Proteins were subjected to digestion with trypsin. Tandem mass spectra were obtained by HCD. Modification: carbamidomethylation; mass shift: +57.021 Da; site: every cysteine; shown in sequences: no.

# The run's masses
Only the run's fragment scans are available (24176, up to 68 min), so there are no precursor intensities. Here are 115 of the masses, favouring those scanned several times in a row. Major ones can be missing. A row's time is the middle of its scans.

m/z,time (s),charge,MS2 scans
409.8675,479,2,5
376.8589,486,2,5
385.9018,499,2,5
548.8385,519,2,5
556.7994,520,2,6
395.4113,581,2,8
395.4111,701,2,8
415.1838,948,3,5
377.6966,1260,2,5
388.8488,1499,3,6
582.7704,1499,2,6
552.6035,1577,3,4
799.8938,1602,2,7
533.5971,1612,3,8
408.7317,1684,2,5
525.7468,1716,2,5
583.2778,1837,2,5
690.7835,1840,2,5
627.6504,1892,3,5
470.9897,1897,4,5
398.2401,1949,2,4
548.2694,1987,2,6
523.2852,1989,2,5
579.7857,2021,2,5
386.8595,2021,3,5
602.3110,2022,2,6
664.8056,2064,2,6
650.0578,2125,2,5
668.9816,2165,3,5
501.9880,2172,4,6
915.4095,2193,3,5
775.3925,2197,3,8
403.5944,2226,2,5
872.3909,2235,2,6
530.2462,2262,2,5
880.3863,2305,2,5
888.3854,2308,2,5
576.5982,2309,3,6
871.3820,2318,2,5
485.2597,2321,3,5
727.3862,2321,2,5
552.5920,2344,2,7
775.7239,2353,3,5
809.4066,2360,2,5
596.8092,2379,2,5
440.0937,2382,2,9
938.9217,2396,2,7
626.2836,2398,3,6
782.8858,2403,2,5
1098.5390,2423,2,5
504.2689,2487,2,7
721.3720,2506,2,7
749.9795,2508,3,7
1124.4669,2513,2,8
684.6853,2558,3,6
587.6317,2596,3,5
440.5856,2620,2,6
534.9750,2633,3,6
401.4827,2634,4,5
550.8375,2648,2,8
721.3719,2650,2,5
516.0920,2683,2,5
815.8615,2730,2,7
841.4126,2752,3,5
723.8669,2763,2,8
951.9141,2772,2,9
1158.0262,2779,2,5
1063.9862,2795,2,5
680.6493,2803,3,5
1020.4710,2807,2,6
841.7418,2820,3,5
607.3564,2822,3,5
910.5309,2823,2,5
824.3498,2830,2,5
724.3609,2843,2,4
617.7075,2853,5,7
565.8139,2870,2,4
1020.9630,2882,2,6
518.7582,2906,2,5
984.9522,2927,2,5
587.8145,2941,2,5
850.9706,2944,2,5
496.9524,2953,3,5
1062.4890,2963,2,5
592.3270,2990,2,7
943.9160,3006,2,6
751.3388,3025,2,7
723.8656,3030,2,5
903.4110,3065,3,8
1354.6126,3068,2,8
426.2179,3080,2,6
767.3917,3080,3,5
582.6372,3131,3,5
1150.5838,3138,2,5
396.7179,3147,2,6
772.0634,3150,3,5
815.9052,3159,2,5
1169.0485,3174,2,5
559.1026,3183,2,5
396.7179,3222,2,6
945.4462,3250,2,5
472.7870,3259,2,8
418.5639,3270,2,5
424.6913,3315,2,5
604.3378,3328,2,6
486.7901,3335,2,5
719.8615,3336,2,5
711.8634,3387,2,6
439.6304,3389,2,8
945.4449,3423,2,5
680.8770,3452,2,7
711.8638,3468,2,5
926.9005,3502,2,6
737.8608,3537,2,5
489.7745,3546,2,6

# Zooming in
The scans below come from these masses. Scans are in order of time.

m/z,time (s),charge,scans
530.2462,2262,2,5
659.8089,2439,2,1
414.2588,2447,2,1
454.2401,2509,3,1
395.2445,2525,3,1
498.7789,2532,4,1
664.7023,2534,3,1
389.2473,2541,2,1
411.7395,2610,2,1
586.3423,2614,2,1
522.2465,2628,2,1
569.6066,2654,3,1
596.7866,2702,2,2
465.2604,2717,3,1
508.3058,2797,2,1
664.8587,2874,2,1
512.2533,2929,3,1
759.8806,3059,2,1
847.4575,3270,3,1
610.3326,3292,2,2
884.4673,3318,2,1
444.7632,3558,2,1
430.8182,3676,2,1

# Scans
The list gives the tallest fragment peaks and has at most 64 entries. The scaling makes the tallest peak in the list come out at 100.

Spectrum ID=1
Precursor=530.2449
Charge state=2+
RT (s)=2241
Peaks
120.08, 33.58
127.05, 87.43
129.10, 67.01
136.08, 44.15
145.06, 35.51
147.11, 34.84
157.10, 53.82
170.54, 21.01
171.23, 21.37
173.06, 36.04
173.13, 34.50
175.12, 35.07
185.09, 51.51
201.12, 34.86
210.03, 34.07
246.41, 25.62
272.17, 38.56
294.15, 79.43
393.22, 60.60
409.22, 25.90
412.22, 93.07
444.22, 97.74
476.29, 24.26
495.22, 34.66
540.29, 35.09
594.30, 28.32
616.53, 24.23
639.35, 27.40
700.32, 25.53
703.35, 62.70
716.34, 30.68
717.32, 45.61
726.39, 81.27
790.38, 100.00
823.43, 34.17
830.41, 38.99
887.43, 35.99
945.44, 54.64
Possible identities:
1. GDPSYFVM(+15.99)K, confident
Marked peaks: 790.38 [y6]; 444.22 [y7++]; 412.22 [y7-CH4SO++]; 726.39 [y6-CH4SO]; 294.15 [y2]; 129.10 [y1-H2O]; 703.35 [y5]; 393.22 [y3]; 136.08 [imm(Y)]; 173.06 [b2]; 887.43 [y7]; 145.06 [a2]; 540.29 [y4]; 147.11 [y1]; 120.08 [imm(F)]; 594.30 [int(PSYFV)]; 639.35 [y5-CH4SO]; 476.29 [y4-CH4SO]

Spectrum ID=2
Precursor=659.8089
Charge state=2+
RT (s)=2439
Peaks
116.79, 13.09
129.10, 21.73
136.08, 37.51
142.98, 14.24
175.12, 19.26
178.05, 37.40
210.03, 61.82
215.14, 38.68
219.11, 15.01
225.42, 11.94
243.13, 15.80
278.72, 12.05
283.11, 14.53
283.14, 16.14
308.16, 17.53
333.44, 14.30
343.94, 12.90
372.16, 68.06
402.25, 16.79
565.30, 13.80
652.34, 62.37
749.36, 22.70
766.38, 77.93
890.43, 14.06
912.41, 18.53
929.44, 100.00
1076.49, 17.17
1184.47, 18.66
Possible identities:
1. ELM(+15.99)YNSYNLR, confident
Marked peaks: 929.44 [y7]; 766.38 [y6]; 372.16 [b3-H2O]; 652.34 [y5]; 215.14 [a2]; 136.08 [imm(Y)]; 749.36 [y6-NH3]; 175.12 [y1]; 912.41 [y7-NH3]; 1076.49 [y8]; 402.25 [y3]; 243.13 [b2]; 565.30 [y4]

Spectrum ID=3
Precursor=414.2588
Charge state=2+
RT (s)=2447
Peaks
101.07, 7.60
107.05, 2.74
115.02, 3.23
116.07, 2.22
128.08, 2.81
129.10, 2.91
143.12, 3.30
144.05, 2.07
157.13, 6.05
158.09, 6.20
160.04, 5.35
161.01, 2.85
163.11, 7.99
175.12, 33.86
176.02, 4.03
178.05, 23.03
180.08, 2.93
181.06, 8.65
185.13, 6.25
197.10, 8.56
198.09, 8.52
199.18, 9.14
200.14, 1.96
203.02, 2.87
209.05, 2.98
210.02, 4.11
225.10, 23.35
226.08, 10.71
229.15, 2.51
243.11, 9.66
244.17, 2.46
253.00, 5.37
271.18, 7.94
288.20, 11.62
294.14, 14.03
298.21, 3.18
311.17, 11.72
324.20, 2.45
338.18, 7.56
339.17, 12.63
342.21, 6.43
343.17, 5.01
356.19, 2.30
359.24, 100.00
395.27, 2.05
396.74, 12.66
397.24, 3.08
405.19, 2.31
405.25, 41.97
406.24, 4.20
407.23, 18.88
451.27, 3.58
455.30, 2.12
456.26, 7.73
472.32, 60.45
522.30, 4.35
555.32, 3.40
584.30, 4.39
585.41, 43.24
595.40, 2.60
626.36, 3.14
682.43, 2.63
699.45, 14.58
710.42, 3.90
Possible identities:
1. QNLIALR, confident
Marked peaks: 359.24 [y3]; 472.32 [y4]; 585.41 [y5]; 405.25 [p-H2O++]; 175.12 [y1]; 225.10 [b2-H2O]; 699.45 [y6]; 339.17 [b3-NH3]; 288.20 [y2]; 226.08 [b2-NH3]; 243.11 [b2]; 271.18 [y2-NH3]; 101.07 [a1]; 338.18 [b3-H2O]; 342.21 [y3-NH3]; 185.13 [int(IA)]; 158.09 [y1-NH3]; 157.13 [int(IA-CO)]; 522.30 [b5-H2O]; 451.27 [b4-H2O]; 298.21 [int(LIA)]; 356.19 [b3]; 455.30 [y4-NH3]

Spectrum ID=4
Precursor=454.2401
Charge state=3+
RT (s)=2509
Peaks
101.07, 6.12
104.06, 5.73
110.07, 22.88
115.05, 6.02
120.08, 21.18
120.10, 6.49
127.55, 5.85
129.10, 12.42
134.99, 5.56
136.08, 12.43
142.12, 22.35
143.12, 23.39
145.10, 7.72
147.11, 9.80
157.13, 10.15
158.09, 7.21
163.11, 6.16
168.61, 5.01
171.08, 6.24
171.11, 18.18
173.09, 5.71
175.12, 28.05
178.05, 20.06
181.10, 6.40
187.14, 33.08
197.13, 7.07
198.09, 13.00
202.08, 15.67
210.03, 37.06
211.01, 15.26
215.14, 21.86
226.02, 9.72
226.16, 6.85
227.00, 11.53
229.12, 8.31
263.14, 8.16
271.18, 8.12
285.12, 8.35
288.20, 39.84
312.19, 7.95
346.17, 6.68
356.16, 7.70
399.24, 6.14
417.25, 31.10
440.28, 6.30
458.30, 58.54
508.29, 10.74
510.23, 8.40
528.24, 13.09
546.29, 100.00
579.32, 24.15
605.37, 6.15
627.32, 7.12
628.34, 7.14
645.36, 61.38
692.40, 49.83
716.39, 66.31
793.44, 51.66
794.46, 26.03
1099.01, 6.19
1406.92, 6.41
Possible identities:
1. NSTAATVAVEELR, confident
Marked peaks: 546.29 [y4]; 716.39 [y6]; 645.36 [y5]; 288.20 [y2]; 417.25 [y3]; 175.12 [y1]; 202.08 [b2]; 528.24 [b6-H2O]; 285.12 [b3-H2O]; 271.18 [y2-NH3]; 356.16 [b4-H2O]; 158.09 [y1-NH3]; 628.34 [y5-NH3]; 627.32 [b7-H2O]; 399.24 [y3-H2O]

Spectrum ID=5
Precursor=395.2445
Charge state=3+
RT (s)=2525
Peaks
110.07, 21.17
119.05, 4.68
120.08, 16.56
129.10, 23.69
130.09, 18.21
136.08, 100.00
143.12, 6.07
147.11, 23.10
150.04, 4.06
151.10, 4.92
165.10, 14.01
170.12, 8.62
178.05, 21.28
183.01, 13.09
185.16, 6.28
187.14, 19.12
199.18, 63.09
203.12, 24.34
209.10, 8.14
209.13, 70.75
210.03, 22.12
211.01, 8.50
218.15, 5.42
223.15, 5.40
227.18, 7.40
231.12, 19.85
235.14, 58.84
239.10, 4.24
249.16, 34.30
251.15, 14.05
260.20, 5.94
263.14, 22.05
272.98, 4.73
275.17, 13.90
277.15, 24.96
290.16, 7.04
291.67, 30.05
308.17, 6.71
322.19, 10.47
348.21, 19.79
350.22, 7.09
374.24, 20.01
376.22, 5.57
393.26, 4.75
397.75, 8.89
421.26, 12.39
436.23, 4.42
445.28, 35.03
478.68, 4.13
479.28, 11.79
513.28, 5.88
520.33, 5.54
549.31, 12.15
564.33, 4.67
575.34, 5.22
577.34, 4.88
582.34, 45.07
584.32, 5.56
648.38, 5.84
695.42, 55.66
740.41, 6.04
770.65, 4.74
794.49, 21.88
Possible identities:
1. ILYVLHAVGAK, confident
Marked peaks: 136.08 [imm(Y)]; 199.18 [a2]; 235.14 [int(YV-CO)]; 695.42 [y7]; 582.34 [y6]; 445.28 [y5]; 249.16 [int(LY-CO)]; 291.67 [y6++]; 277.15 [int(LY)]; 129.10 [y1-H2O]; 147.11 [y1]; 263.14 [int(YV)]; 794.49 [y8]; 110.07 [imm(H)]; 374.24 [y4]; 348.21 [y7++]; 130.09 [y1-NH3]; 251.15 [int(LH)]; 275.17 [y3]; 421.26 [int(VLHA)]; 479.28 [y9++]; 322.19 [int(LHA)]; 397.75 [y8++]; 209.10 [int(HA)]; 227.18 [b2]; 350.22 [int(VLH)]; 308.17 [int(HAV)]; 513.28 [int(YVLH)]; 376.22 [int(LYV)]; 218.15 [y2]; 223.15 [int(LH-CO)]

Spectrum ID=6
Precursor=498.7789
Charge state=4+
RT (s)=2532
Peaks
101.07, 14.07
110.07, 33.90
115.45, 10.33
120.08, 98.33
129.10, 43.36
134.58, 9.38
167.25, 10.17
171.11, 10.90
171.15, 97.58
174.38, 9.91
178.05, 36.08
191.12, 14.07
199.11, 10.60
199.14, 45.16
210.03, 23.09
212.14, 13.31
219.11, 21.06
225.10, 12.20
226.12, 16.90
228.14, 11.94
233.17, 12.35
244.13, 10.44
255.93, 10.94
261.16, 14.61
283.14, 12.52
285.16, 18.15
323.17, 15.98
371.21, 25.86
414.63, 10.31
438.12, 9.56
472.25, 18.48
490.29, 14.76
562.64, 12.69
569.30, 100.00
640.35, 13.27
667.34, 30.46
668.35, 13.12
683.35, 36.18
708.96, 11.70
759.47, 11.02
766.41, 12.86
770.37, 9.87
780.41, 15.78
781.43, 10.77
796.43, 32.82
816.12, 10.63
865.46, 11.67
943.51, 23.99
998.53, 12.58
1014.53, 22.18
Possible identities:
1. VVDKTPPQLAFLNPTHSK, fairly confident
Marked peaks: 569.30 [y5]; 120.08 [imm(F)]; 171.15 [a2]; 199.14 [b2]; 129.10 [y1-H2O]; 683.35 [y6]; 110.07 [imm(H)]; 796.43 [y7]; 371.21 [y3]; 943.51 [y8]; 1014.53 [y9]; 219.11 [int(AF)]; 472.25 [y4]; 285.16 [y5++]; 226.12 [int(PQ)]; 323.17 [int(PPQ)]; 261.16 [int(FL)]; 101.07 [imm(Q)]; 191.12 [int(AF-CO)]; 668.35 [y12-NH3++]; 233.17 [int(FL-CO)]; 225.10 [int(HS)]; 228.14 [int(LN)]; 244.13 [int(DK)]

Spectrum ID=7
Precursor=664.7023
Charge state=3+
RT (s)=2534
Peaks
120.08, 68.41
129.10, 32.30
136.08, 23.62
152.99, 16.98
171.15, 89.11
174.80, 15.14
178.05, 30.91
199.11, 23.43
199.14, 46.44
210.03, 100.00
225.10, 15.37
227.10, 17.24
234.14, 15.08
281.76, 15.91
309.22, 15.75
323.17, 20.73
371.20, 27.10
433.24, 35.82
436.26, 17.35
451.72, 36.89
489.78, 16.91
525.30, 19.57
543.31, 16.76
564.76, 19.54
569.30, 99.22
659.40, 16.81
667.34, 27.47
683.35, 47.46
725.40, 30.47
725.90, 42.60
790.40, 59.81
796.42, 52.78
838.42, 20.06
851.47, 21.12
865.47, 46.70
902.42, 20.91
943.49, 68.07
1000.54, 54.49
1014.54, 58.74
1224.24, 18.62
The same neutral mass as scan 6, at another charge and at about the same time. Recurring here: scan 6's b2, y3, y5, y6, y7, y8 and y9.
Possible identities:
1. VVDKTPPQLAFLNPTHSK, confident
Marked peaks: 569.30 [y5]; 171.15 [a2]; 120.08 [imm(F)]; 943.49 [y8]; 1014.54 [y9]; 796.42 [y7]; 683.35 [y6]; 865.47 [b8]; 199.14 [b2]; 725.90 [y13++ isotope]; 433.24 [b8++]; 129.10 [y1-H2O]; 725.40 [y13++]; 371.20 [y3]; 199.11 [int(TP)]; 323.17 [int(PPQ)]; 525.30 [b10++]; 489.78 [b9++]; 543.31 [b5]; 225.10 [int(HS)]; 234.14 [y2]

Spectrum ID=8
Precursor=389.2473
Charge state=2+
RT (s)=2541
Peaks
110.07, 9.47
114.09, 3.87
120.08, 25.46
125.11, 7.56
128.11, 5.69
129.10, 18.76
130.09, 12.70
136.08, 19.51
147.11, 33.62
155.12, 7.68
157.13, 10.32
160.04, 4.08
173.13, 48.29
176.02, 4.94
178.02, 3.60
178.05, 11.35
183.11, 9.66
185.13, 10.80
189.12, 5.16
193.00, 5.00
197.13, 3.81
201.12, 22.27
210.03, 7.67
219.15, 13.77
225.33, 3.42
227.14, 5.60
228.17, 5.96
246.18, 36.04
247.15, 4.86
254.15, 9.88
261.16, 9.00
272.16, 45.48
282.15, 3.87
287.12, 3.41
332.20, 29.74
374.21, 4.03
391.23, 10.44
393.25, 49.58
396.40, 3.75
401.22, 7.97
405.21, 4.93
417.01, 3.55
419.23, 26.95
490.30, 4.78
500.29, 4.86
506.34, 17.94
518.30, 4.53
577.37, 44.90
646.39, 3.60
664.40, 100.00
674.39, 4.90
Possible identities:
1. LSAIFVK, confident
Marked peaks: 664.40 [y6]; 393.25 [y3]; 173.13 [a2]; 272.16 [b3]; 577.37 [y5]; 246.18 [y2]; 147.11 [y1]; 332.20 [int(AIF)]; 419.23 [int(SAIF)]; 120.08 [imm(F)]; 201.12 [b2]; 129.10 [y1-H2O]; 506.34 [y4]; 219.15 [int(FV-CO)]; 130.09 [y1-NH3]; 185.13 [int(AI)]; 157.13 [int(AI-CO)]; 254.15 [b3-H2O]; 183.11 [b2-H2O]; 261.16 [int(IF)]; 228.17 [y2-H2O]; 247.15 [int(FV)]; 646.39 [y6-H2O]

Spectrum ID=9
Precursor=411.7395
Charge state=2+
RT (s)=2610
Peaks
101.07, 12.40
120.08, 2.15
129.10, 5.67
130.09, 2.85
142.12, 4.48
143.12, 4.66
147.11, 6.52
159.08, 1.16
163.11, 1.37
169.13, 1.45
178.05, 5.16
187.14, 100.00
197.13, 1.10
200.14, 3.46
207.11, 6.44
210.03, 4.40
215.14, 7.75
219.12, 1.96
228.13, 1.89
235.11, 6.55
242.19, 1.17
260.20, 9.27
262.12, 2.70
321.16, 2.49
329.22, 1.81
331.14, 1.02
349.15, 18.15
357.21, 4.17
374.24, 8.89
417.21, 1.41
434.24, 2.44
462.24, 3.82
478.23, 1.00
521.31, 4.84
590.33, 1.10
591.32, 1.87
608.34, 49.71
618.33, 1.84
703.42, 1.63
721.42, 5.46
Possible identities:
1. TLSFNLK, confident
Marked peaks: 187.14 [a2]; 608.34 [y5]; 349.15 [int(SFN)]; 260.20 [y2]; 374.24 [y3]; 215.14 [b2]; 235.11 [int(SF)]; 147.11 [y1]; 207.11 [int(SF-CO)]; 129.10 [y1-H2O]; 721.42 [y6]; 521.31 [y4]; 357.21 [y3-NH3]; 462.24 [int(LSFN)]; 200.14 [int(NL-CO)]; 130.09 [y1-NH3]; 262.12 [int(FN)]; 120.08 [imm(F)]; 228.13 [int(NL)]; 591.32 [y5-NH3]; 703.42 [y6-H2O]; 242.19 [y2-H2O]; 197.13 [b2-H2O]; 590.33 [y5-H2O]; 331.14 [int(SFN-H2O)]

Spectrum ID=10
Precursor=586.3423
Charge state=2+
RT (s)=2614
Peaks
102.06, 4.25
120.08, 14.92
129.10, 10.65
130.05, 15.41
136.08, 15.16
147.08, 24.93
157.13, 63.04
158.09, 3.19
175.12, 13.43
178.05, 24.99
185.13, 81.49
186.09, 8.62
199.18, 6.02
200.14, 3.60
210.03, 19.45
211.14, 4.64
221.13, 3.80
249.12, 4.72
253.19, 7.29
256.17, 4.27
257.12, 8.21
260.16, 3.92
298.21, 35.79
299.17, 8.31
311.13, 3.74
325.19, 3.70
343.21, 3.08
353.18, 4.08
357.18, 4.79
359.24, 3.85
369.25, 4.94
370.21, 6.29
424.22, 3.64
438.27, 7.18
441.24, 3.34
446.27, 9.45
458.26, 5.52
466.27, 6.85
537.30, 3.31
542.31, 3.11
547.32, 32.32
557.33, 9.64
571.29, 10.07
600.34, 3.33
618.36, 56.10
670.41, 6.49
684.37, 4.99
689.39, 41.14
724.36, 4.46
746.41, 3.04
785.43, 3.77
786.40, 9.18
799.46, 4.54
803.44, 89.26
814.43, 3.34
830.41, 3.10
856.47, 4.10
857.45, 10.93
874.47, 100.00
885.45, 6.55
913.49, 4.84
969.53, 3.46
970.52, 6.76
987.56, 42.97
Possible identities:
1. ALLANAATSALR, confident
Marked peaks: 874.47 [y9]; 803.44 [y8]; 185.13 [b2]; 157.13 [a2]; 618.36 [y6]; 987.56 [y10]; 689.39 [y7]; 298.21 [b3]; 547.32 [y5]; 175.12 [y1]; 857.45 [y9-NH3]; 446.27 [y4]; 786.40 [y8-NH3]; 186.09 [int(AN)]; 299.17 [int(LAN)]; 257.12 [int(ANA)]; 466.27 [b5-NH3]; 370.21 [int(LANA)]; 369.25 [b4]; 856.47 [y9-H2O]; 359.24 [y3]; 785.43 [y8-H2O]; 600.34 [y6-H2O]; 537.30 [b6-NH3]; 158.09 [y1-NH3]; 542.31 [y11-NH3++]

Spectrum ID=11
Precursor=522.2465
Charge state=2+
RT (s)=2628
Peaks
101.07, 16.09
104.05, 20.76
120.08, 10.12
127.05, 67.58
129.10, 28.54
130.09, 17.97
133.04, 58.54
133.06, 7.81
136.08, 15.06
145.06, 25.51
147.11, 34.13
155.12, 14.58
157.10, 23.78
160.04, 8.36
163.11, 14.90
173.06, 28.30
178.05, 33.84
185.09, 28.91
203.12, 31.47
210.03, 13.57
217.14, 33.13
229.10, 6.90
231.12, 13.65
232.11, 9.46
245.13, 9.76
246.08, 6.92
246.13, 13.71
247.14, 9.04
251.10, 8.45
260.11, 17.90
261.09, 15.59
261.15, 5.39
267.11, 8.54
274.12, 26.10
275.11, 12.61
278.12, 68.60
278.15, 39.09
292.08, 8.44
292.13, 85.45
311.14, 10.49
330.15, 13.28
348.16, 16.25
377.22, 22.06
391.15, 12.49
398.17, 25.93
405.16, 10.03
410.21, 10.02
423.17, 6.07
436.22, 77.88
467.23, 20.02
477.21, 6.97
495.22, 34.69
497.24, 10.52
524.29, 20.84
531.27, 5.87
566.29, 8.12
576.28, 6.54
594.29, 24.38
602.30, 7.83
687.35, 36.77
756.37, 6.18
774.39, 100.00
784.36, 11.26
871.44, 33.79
Relative to scan 1, the neutral mass is about 16.00 Da lighter. Shared peaks include that scan's b2 and y1. Shifted by that mass: that scan's y2 to 278.15, y3 to 377.22, y4 to 524.29, y5 to 687.35, y6 to 774.39.
Possible identities:
1. GDPSYFVMK, confident
Marked peaks: 774.39 [y6]; 436.22 [y7++]; 278.15 [y2]; 687.35 [y5]; 495.22 [int(PSYF)]; 147.11 [y1]; 871.44 [y7]; 129.10 [y1-H2O]; 173.06 [b2]; 398.17 [int(SYF)]; 145.06 [a2]; 594.29 [int(PSYFV)]; 377.22 [y3]; 524.29 [y4]; 104.05 [imm(M)]; 130.09 [y1-NH3]; 348.16 [int(PSY)]; 136.08 [imm(Y)]; 330.15 [int(PSY-H2O)]; 497.24 [int(SYFV)]; 120.08 [imm(F)]; 410.21 [int(YFV)]; 756.37 [y6-H2O]

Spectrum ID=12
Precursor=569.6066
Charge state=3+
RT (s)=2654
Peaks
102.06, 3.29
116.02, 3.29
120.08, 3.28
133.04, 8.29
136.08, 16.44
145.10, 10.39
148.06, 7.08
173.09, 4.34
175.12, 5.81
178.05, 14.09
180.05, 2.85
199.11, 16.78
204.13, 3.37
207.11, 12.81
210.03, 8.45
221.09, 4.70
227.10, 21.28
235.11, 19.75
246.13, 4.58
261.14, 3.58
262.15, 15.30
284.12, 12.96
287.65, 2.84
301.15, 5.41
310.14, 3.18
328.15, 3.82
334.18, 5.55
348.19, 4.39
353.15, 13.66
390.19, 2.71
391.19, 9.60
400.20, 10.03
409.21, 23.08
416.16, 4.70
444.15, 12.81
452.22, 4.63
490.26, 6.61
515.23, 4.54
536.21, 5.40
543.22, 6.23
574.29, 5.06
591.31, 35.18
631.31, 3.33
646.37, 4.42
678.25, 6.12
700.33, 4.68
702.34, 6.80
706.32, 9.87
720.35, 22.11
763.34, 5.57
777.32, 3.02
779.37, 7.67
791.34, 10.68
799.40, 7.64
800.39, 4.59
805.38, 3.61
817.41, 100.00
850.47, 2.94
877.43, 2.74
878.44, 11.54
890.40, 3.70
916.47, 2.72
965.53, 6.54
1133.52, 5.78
Possible identities:
1. YALPEGCVPETVESR, confident
Marked peaks: 817.41 [y7]; 591.31 [y5]; 409.21 [y7++]; 720.35 [y6]; 227.10 [int(PE)]; 235.11 [b2]; 199.11 [int(PE-CO)]; 136.08 [imm(Y)]; 262.15 [y2]; 284.12 [int(PEG)]; 207.11 [a2]; 444.15 [int(PEGC)]; 791.34 [b7]; 400.20 [y7-H2O++]; 391.19 [y3]; 133.04 [imm(C(cam))]; 799.40 [y7-H2O]; 702.34 [y6-H2O]; 490.26 [y4]; 543.22 [int(PEGCV)]; 175.12 [y1]; 1133.52 [y10]; 763.34 [a7]; 574.29 [b5]; 348.19 [b3]; 328.15 [int(PET)]; 631.31 [b6]; 102.06 [imm(E)]; 310.14 [int(PET-H2O)]; 287.65 [y5-NH3++]; 916.47 [y8]

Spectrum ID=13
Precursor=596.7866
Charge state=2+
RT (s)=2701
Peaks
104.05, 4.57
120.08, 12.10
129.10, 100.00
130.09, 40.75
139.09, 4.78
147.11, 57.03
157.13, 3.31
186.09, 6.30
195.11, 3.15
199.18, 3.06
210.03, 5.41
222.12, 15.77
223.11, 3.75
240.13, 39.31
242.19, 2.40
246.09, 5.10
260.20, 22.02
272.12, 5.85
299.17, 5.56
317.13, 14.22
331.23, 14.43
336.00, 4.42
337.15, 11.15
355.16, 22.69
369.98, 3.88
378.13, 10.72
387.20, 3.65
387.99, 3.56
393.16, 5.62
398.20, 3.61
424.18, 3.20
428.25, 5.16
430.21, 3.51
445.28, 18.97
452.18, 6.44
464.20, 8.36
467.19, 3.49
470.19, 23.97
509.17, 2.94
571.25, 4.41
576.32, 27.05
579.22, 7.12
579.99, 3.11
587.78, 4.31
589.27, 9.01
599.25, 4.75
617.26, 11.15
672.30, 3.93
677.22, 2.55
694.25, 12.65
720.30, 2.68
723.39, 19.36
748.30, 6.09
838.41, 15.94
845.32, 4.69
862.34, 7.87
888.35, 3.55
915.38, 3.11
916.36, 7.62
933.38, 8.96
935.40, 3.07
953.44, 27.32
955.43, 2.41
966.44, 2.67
Possible identities:
1. (-17.03)-QKDDFMNAIK, confident
Marked peaks: 129.10 [y1-H2O]; 147.11 [y1]; 130.09 [y1-NH3]; 240.13 [b2]; 953.44 [y8]; 576.32 [y5]; 470.19 [b4]; 355.16 [b3]; 260.20 [y2]; 723.39 [y6]; 445.28 [y4]; 838.41 [y7]; 222.12 [b2-H2O]; 331.23 [y3]; 317.13 [int(MNA)]; 120.08 [imm(F)]; 617.26 [b5]; 337.15 [b3-H2O]; 378.13 [int(DDF)]; 933.38 [b8]; 464.20 [int(FMNA)]; 862.34 [b7]; 452.18 [b4-H2O]; 186.09 [int(NA)]; 748.30 [b6]; 393.16 [int(FMN)]; 299.17 [int(NAI)]; 428.25 [y4-NH3]; 246.09 [int(MN)]; 599.25 [b5-H2O]; 845.32 [b7-NH3]; 104.05 [imm(M)]; 587.78 [p-H2O++]; 223.11 [b2-NH3]; 430.21 [int(MNAI)]; 467.19 [b8++]; 509.17 [int(DDFM)]; 720.30 [a6]; 242.19 [y2-H2O]

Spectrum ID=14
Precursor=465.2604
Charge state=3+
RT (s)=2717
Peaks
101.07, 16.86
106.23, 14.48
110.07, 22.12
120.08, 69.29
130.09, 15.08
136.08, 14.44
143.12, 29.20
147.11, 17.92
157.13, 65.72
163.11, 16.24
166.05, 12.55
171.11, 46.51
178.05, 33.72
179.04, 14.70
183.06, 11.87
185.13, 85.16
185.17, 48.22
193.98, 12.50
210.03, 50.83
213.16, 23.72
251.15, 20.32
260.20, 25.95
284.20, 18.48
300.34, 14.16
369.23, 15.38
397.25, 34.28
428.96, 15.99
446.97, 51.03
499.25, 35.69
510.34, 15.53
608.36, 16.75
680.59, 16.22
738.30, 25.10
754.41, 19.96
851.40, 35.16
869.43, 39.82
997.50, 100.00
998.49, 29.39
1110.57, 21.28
Possible identities:
1. LAVLGADDELHIK, confident
Marked peaks: 997.50 [y9]; 185.13 [b2]; 157.13 [a2]; 185.17 [int(VL-CO)]; 171.11 [int(AV)]; 869.43 [y7]; 499.25 [y9++]; 397.25 [y3]; 143.12 [int(AV-CO)]; 260.20 [y2]; 213.16 [int(VL)]; 110.07 [imm(H)]; 1110.57 [y10]; 251.15 [int(LH)]; 754.41 [y6]; 284.20 [b3]; 147.11 [y1]; 510.34 [y4]; 130.09 [y1-NH3]

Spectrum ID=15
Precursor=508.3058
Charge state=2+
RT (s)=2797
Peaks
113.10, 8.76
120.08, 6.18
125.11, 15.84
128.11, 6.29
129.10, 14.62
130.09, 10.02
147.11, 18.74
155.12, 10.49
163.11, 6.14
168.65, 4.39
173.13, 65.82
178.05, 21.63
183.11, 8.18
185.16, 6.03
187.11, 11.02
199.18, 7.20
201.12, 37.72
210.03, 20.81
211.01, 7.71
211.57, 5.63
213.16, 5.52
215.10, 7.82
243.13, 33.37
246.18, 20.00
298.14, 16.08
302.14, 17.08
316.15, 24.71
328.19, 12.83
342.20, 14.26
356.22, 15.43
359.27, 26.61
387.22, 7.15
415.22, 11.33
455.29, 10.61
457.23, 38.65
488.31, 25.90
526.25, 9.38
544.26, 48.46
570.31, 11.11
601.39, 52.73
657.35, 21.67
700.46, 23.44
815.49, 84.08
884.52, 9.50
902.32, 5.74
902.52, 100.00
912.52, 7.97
Possible identities:
1. LSDVIEIVK, confident
Marked peaks: 902.52 [y8]; 815.49 [y7]; 173.13 [a2]; 601.39 [y5]; 457.23 [int(DVIE)]; 201.12 [b2]; 243.13 [int(IE)]; 359.27 [y3]; 488.31 [y4]; 316.15 [b3]; 700.46 [y6]; 657.35 [b6]; 246.18 [y2]; 147.11 [y1]; 302.14 [int(SDV)]; 298.14 [b3-H2O]; 356.22 [int(IEI)]; 129.10 [y1-H2O]; 342.20 [int(VIE)]; 328.19 [int(DVI)]; 415.22 [b4]; 187.11 [int(DV-CO)]; 455.29 [int(VIEI)]; 130.09 [y1-NH3]; 884.52 [y8-H2O]; 183.11 [b2-H2O]; 215.10 [int(DV)]; 387.22 [a4]; 185.16 [int(VI-CO)]; 213.16 [int(VI)]

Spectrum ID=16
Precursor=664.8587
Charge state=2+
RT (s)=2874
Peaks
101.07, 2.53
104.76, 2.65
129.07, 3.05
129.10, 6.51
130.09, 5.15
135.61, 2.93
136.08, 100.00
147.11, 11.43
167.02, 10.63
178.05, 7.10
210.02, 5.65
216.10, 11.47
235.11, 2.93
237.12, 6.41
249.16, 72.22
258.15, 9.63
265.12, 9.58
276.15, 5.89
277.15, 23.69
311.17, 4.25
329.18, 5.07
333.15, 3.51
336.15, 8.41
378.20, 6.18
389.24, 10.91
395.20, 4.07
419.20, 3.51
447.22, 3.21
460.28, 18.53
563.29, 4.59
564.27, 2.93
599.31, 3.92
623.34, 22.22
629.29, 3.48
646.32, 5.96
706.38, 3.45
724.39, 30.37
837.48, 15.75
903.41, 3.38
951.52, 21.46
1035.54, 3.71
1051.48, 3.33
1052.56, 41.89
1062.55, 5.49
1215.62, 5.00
Possible identities:
1. LYTNLTYALEK, confident
Marked peaks: 136.08 [imm(Y)]; 249.16 [a2]; 1052.56 [y9]; 724.39 [y6]; 277.15 [b2]; 623.34 [y5]; 951.52 [y8]; 460.28 [y4]; 837.48 [y7]; 216.10 [int(TN)]; 147.11 [y1]; 389.24 [y3]; 258.15 [y2-H2O]; 265.12 [int(YT)]; 336.15 [int(TYA)]; 129.10 [y1-H2O]; 237.12 [int(YT-CO)]; 378.20 [b3]; 276.15 [y2]; 130.09 [y1-NH3]; 329.18 [int(TNL)]; 1215.62 [y10]; 311.17 [int(TNL-H2O)]; 599.31 [y10-H2O++]; 1035.54 [b9-H2O]; 706.38 [b6]; 235.11 [int(YA)]

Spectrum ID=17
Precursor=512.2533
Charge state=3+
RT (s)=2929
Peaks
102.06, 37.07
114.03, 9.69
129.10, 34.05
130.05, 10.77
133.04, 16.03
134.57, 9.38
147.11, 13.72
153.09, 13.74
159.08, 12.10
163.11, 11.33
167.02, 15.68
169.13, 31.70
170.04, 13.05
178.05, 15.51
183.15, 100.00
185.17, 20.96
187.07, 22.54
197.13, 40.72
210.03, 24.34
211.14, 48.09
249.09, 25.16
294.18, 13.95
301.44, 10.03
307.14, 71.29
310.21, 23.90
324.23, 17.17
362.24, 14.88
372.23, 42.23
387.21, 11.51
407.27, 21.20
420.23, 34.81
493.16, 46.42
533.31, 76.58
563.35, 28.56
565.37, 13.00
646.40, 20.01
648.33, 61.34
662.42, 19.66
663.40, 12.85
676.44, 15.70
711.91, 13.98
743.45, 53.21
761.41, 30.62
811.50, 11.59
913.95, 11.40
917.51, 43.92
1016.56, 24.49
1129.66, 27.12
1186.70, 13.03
Possible identities:
1. M(+15.99)TDEIGEPILLCK, confident
Marked peaks: 533.31 [y4]; 307.14 [y2]; 743.45 [y6]; 493.16 [b4]; 372.23 [y6++]; 102.06 [imm(E)]; 420.23 [y3]; 129.10 [y1-H2O]; 249.09 [b2]; 646.40 [y5]; 324.23 [int(PIL)]; 133.04 [imm(C(cam))]; 147.11 [y1]; 387.21 [int(LLC)]
Likely co-fragmented peptide: LPPVLVGVLGNDSKK (3+), giving 211.14 [b2]; 362.24 [y3]; 407.27 [b4]; 648.33 [y6]; 676.44 [b7]; 917.51 [y9]; 1129.66 [y11]

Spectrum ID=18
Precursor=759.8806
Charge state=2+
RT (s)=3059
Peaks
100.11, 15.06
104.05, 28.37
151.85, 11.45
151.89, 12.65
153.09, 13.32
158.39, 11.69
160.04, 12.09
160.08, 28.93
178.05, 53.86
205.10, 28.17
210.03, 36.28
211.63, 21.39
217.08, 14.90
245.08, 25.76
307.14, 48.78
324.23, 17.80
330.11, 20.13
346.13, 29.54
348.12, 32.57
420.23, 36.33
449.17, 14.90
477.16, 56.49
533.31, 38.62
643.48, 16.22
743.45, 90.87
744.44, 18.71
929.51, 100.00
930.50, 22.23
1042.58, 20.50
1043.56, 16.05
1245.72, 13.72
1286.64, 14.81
Against scan 17, the neutral mass is about 15.99 Da lighter. Recurring here: scan 17's y2, y3, y4 and y6. Shifted by that mass: scan 17's b4 to 477.16.
Possible identities:
1. MTDEIGEPILLCK, confident
Marked peaks: 929.51 [y8]; 743.45 [y6]; 477.16 [b4]; 307.14 [y2]; 533.31 [y4]; 420.23 [y3]; 348.12 [b3]; 346.13 [int(TDE)]; 104.05 [imm(M)]; 205.10 [a2]; 245.08 [int(DE)]; 1042.58 [y9]; 330.11 [b3-H2O]; 324.23 [int(PIL)]; 217.08 [int(TD)]; 449.17 [a4]

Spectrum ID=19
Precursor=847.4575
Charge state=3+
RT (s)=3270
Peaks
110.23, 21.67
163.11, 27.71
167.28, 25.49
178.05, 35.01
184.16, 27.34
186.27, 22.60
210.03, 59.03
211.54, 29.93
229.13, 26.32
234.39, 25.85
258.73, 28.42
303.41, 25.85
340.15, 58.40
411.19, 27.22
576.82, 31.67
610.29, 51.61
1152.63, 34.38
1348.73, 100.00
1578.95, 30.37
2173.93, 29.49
Possible identities:
1. (-17.03)-QEVAQAATPLSIPVPEGVDKPVSPK, tentative
Marked peaks: 1348.73 [y13]; 340.15 [b3]; 610.29 [b6]; 1152.63 [y11]; 576.82 [y11++]; 411.19 [b4]

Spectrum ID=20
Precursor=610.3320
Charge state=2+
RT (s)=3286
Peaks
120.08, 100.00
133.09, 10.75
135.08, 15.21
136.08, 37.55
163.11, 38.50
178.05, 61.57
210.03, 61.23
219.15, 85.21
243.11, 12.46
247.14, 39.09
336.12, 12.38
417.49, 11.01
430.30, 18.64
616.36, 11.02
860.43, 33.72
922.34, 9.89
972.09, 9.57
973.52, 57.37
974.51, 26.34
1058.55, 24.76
Possible identities:
1. FVLDEADGLLK, fairly confident
Marked peaks: 120.08 [imm(F)]; 219.15 [a2]; 973.52 [y9]; 247.14 [b2]; 860.43 [y8]; 430.30 [y4]; 616.36 [y6]

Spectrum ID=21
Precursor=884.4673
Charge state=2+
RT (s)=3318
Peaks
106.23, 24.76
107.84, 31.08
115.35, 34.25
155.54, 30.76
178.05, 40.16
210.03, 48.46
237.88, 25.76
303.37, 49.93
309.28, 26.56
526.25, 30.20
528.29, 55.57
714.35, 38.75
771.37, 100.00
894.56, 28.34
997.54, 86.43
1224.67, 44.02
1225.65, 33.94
Possible identities:
1. SVDEIQVLLGGEPQQR, fairly confident
Marked peaks: 771.37 [b7]; 997.54 [b9]; 528.29 [y4]; 1224.67 [y11]; 714.35 [y6]; 526.25 [b5-H2O]

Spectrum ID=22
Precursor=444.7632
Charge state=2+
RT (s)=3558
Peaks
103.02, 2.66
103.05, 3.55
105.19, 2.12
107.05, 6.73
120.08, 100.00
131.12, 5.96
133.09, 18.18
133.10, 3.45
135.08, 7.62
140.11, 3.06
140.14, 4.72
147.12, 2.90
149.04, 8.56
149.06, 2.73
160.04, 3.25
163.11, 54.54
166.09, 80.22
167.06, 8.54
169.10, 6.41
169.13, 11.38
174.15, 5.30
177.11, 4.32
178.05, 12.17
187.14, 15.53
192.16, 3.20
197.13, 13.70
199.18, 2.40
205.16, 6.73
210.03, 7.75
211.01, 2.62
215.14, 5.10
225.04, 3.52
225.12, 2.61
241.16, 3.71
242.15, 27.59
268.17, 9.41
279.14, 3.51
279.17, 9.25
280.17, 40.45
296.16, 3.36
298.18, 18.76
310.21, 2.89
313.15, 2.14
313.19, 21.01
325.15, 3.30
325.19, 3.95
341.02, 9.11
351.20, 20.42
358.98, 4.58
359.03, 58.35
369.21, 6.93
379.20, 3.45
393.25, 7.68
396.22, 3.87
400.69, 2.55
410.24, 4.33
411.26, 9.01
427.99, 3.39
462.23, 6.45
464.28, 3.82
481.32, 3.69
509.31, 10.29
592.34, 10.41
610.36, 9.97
Possible identities:
1. LQAPVTLF, confident
Marked peaks: 120.08 [imm(F)]; 166.09 [y1]; 280.17 [int(PVT-H2O)]; 242.15 [b2]; 313.19 [b3]; 298.18 [int(PVT)]; 592.34 [b6-H2O]; 509.31 [b5]; 610.36 [b6]; 268.17 [int(APV)]; 279.17 [y2]; 411.26 [int(PVTL)]; 369.21 [int(APVT)]; 410.24 [b4]; 396.22 [int(QAPV)]; 481.32 [a5]; 296.16 [b3-NH3]; 225.12 [b2-NH3]

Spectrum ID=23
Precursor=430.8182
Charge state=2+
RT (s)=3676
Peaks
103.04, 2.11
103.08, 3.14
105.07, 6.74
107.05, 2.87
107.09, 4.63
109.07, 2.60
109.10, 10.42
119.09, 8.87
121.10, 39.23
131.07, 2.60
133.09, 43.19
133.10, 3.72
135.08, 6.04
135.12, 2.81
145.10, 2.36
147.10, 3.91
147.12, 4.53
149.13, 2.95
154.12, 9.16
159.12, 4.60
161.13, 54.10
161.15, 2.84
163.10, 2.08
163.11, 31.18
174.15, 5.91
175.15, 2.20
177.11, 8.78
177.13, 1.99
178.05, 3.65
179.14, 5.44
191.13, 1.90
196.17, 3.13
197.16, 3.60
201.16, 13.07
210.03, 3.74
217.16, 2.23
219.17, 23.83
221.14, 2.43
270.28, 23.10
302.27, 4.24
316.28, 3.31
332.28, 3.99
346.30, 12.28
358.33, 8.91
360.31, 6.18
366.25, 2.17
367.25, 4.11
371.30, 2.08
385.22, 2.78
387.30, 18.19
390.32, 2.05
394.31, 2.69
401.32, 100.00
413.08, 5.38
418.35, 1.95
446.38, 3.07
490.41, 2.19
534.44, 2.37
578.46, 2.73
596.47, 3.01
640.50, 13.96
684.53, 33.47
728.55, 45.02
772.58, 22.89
Possible identities: unknown

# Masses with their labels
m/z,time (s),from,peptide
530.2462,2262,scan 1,GDPSYFVM(+15.99)K
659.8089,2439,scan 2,ELM(+15.99)YNSYNLR
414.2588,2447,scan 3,QNLIALR
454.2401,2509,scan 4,NSTAATVAVEELR
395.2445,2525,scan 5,ILYVLHAVGAK
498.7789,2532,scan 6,VVDKTPPQLAFLNPTHSK
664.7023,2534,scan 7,VVDKTPPQLAFLNPTHSK
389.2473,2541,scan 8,LSAIFVK
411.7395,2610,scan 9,TLSFNLK
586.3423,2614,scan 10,ALLANAATSALR
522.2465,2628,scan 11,GDPSYFVMK
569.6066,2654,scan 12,YALPEGCVPETVESR
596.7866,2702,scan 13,(-17.03)-QKDDFMNAIK
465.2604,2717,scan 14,LAVLGADDELHIK
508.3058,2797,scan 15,LSDVIEIVK
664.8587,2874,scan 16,LYTNLTYALEK
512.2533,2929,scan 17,M(+15.99)TDEIGEPILLCK
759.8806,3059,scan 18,MTDEIGEPILLCK
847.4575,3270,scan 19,(-17.03)-QEVAQAATPLSIPVPEGVDKPVSPK (uncertain)
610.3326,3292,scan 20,FVLDEADGLLK
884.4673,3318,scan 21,SVDEIQVLLGGEPQQR
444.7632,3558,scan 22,LQAPVTLF
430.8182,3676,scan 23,unknown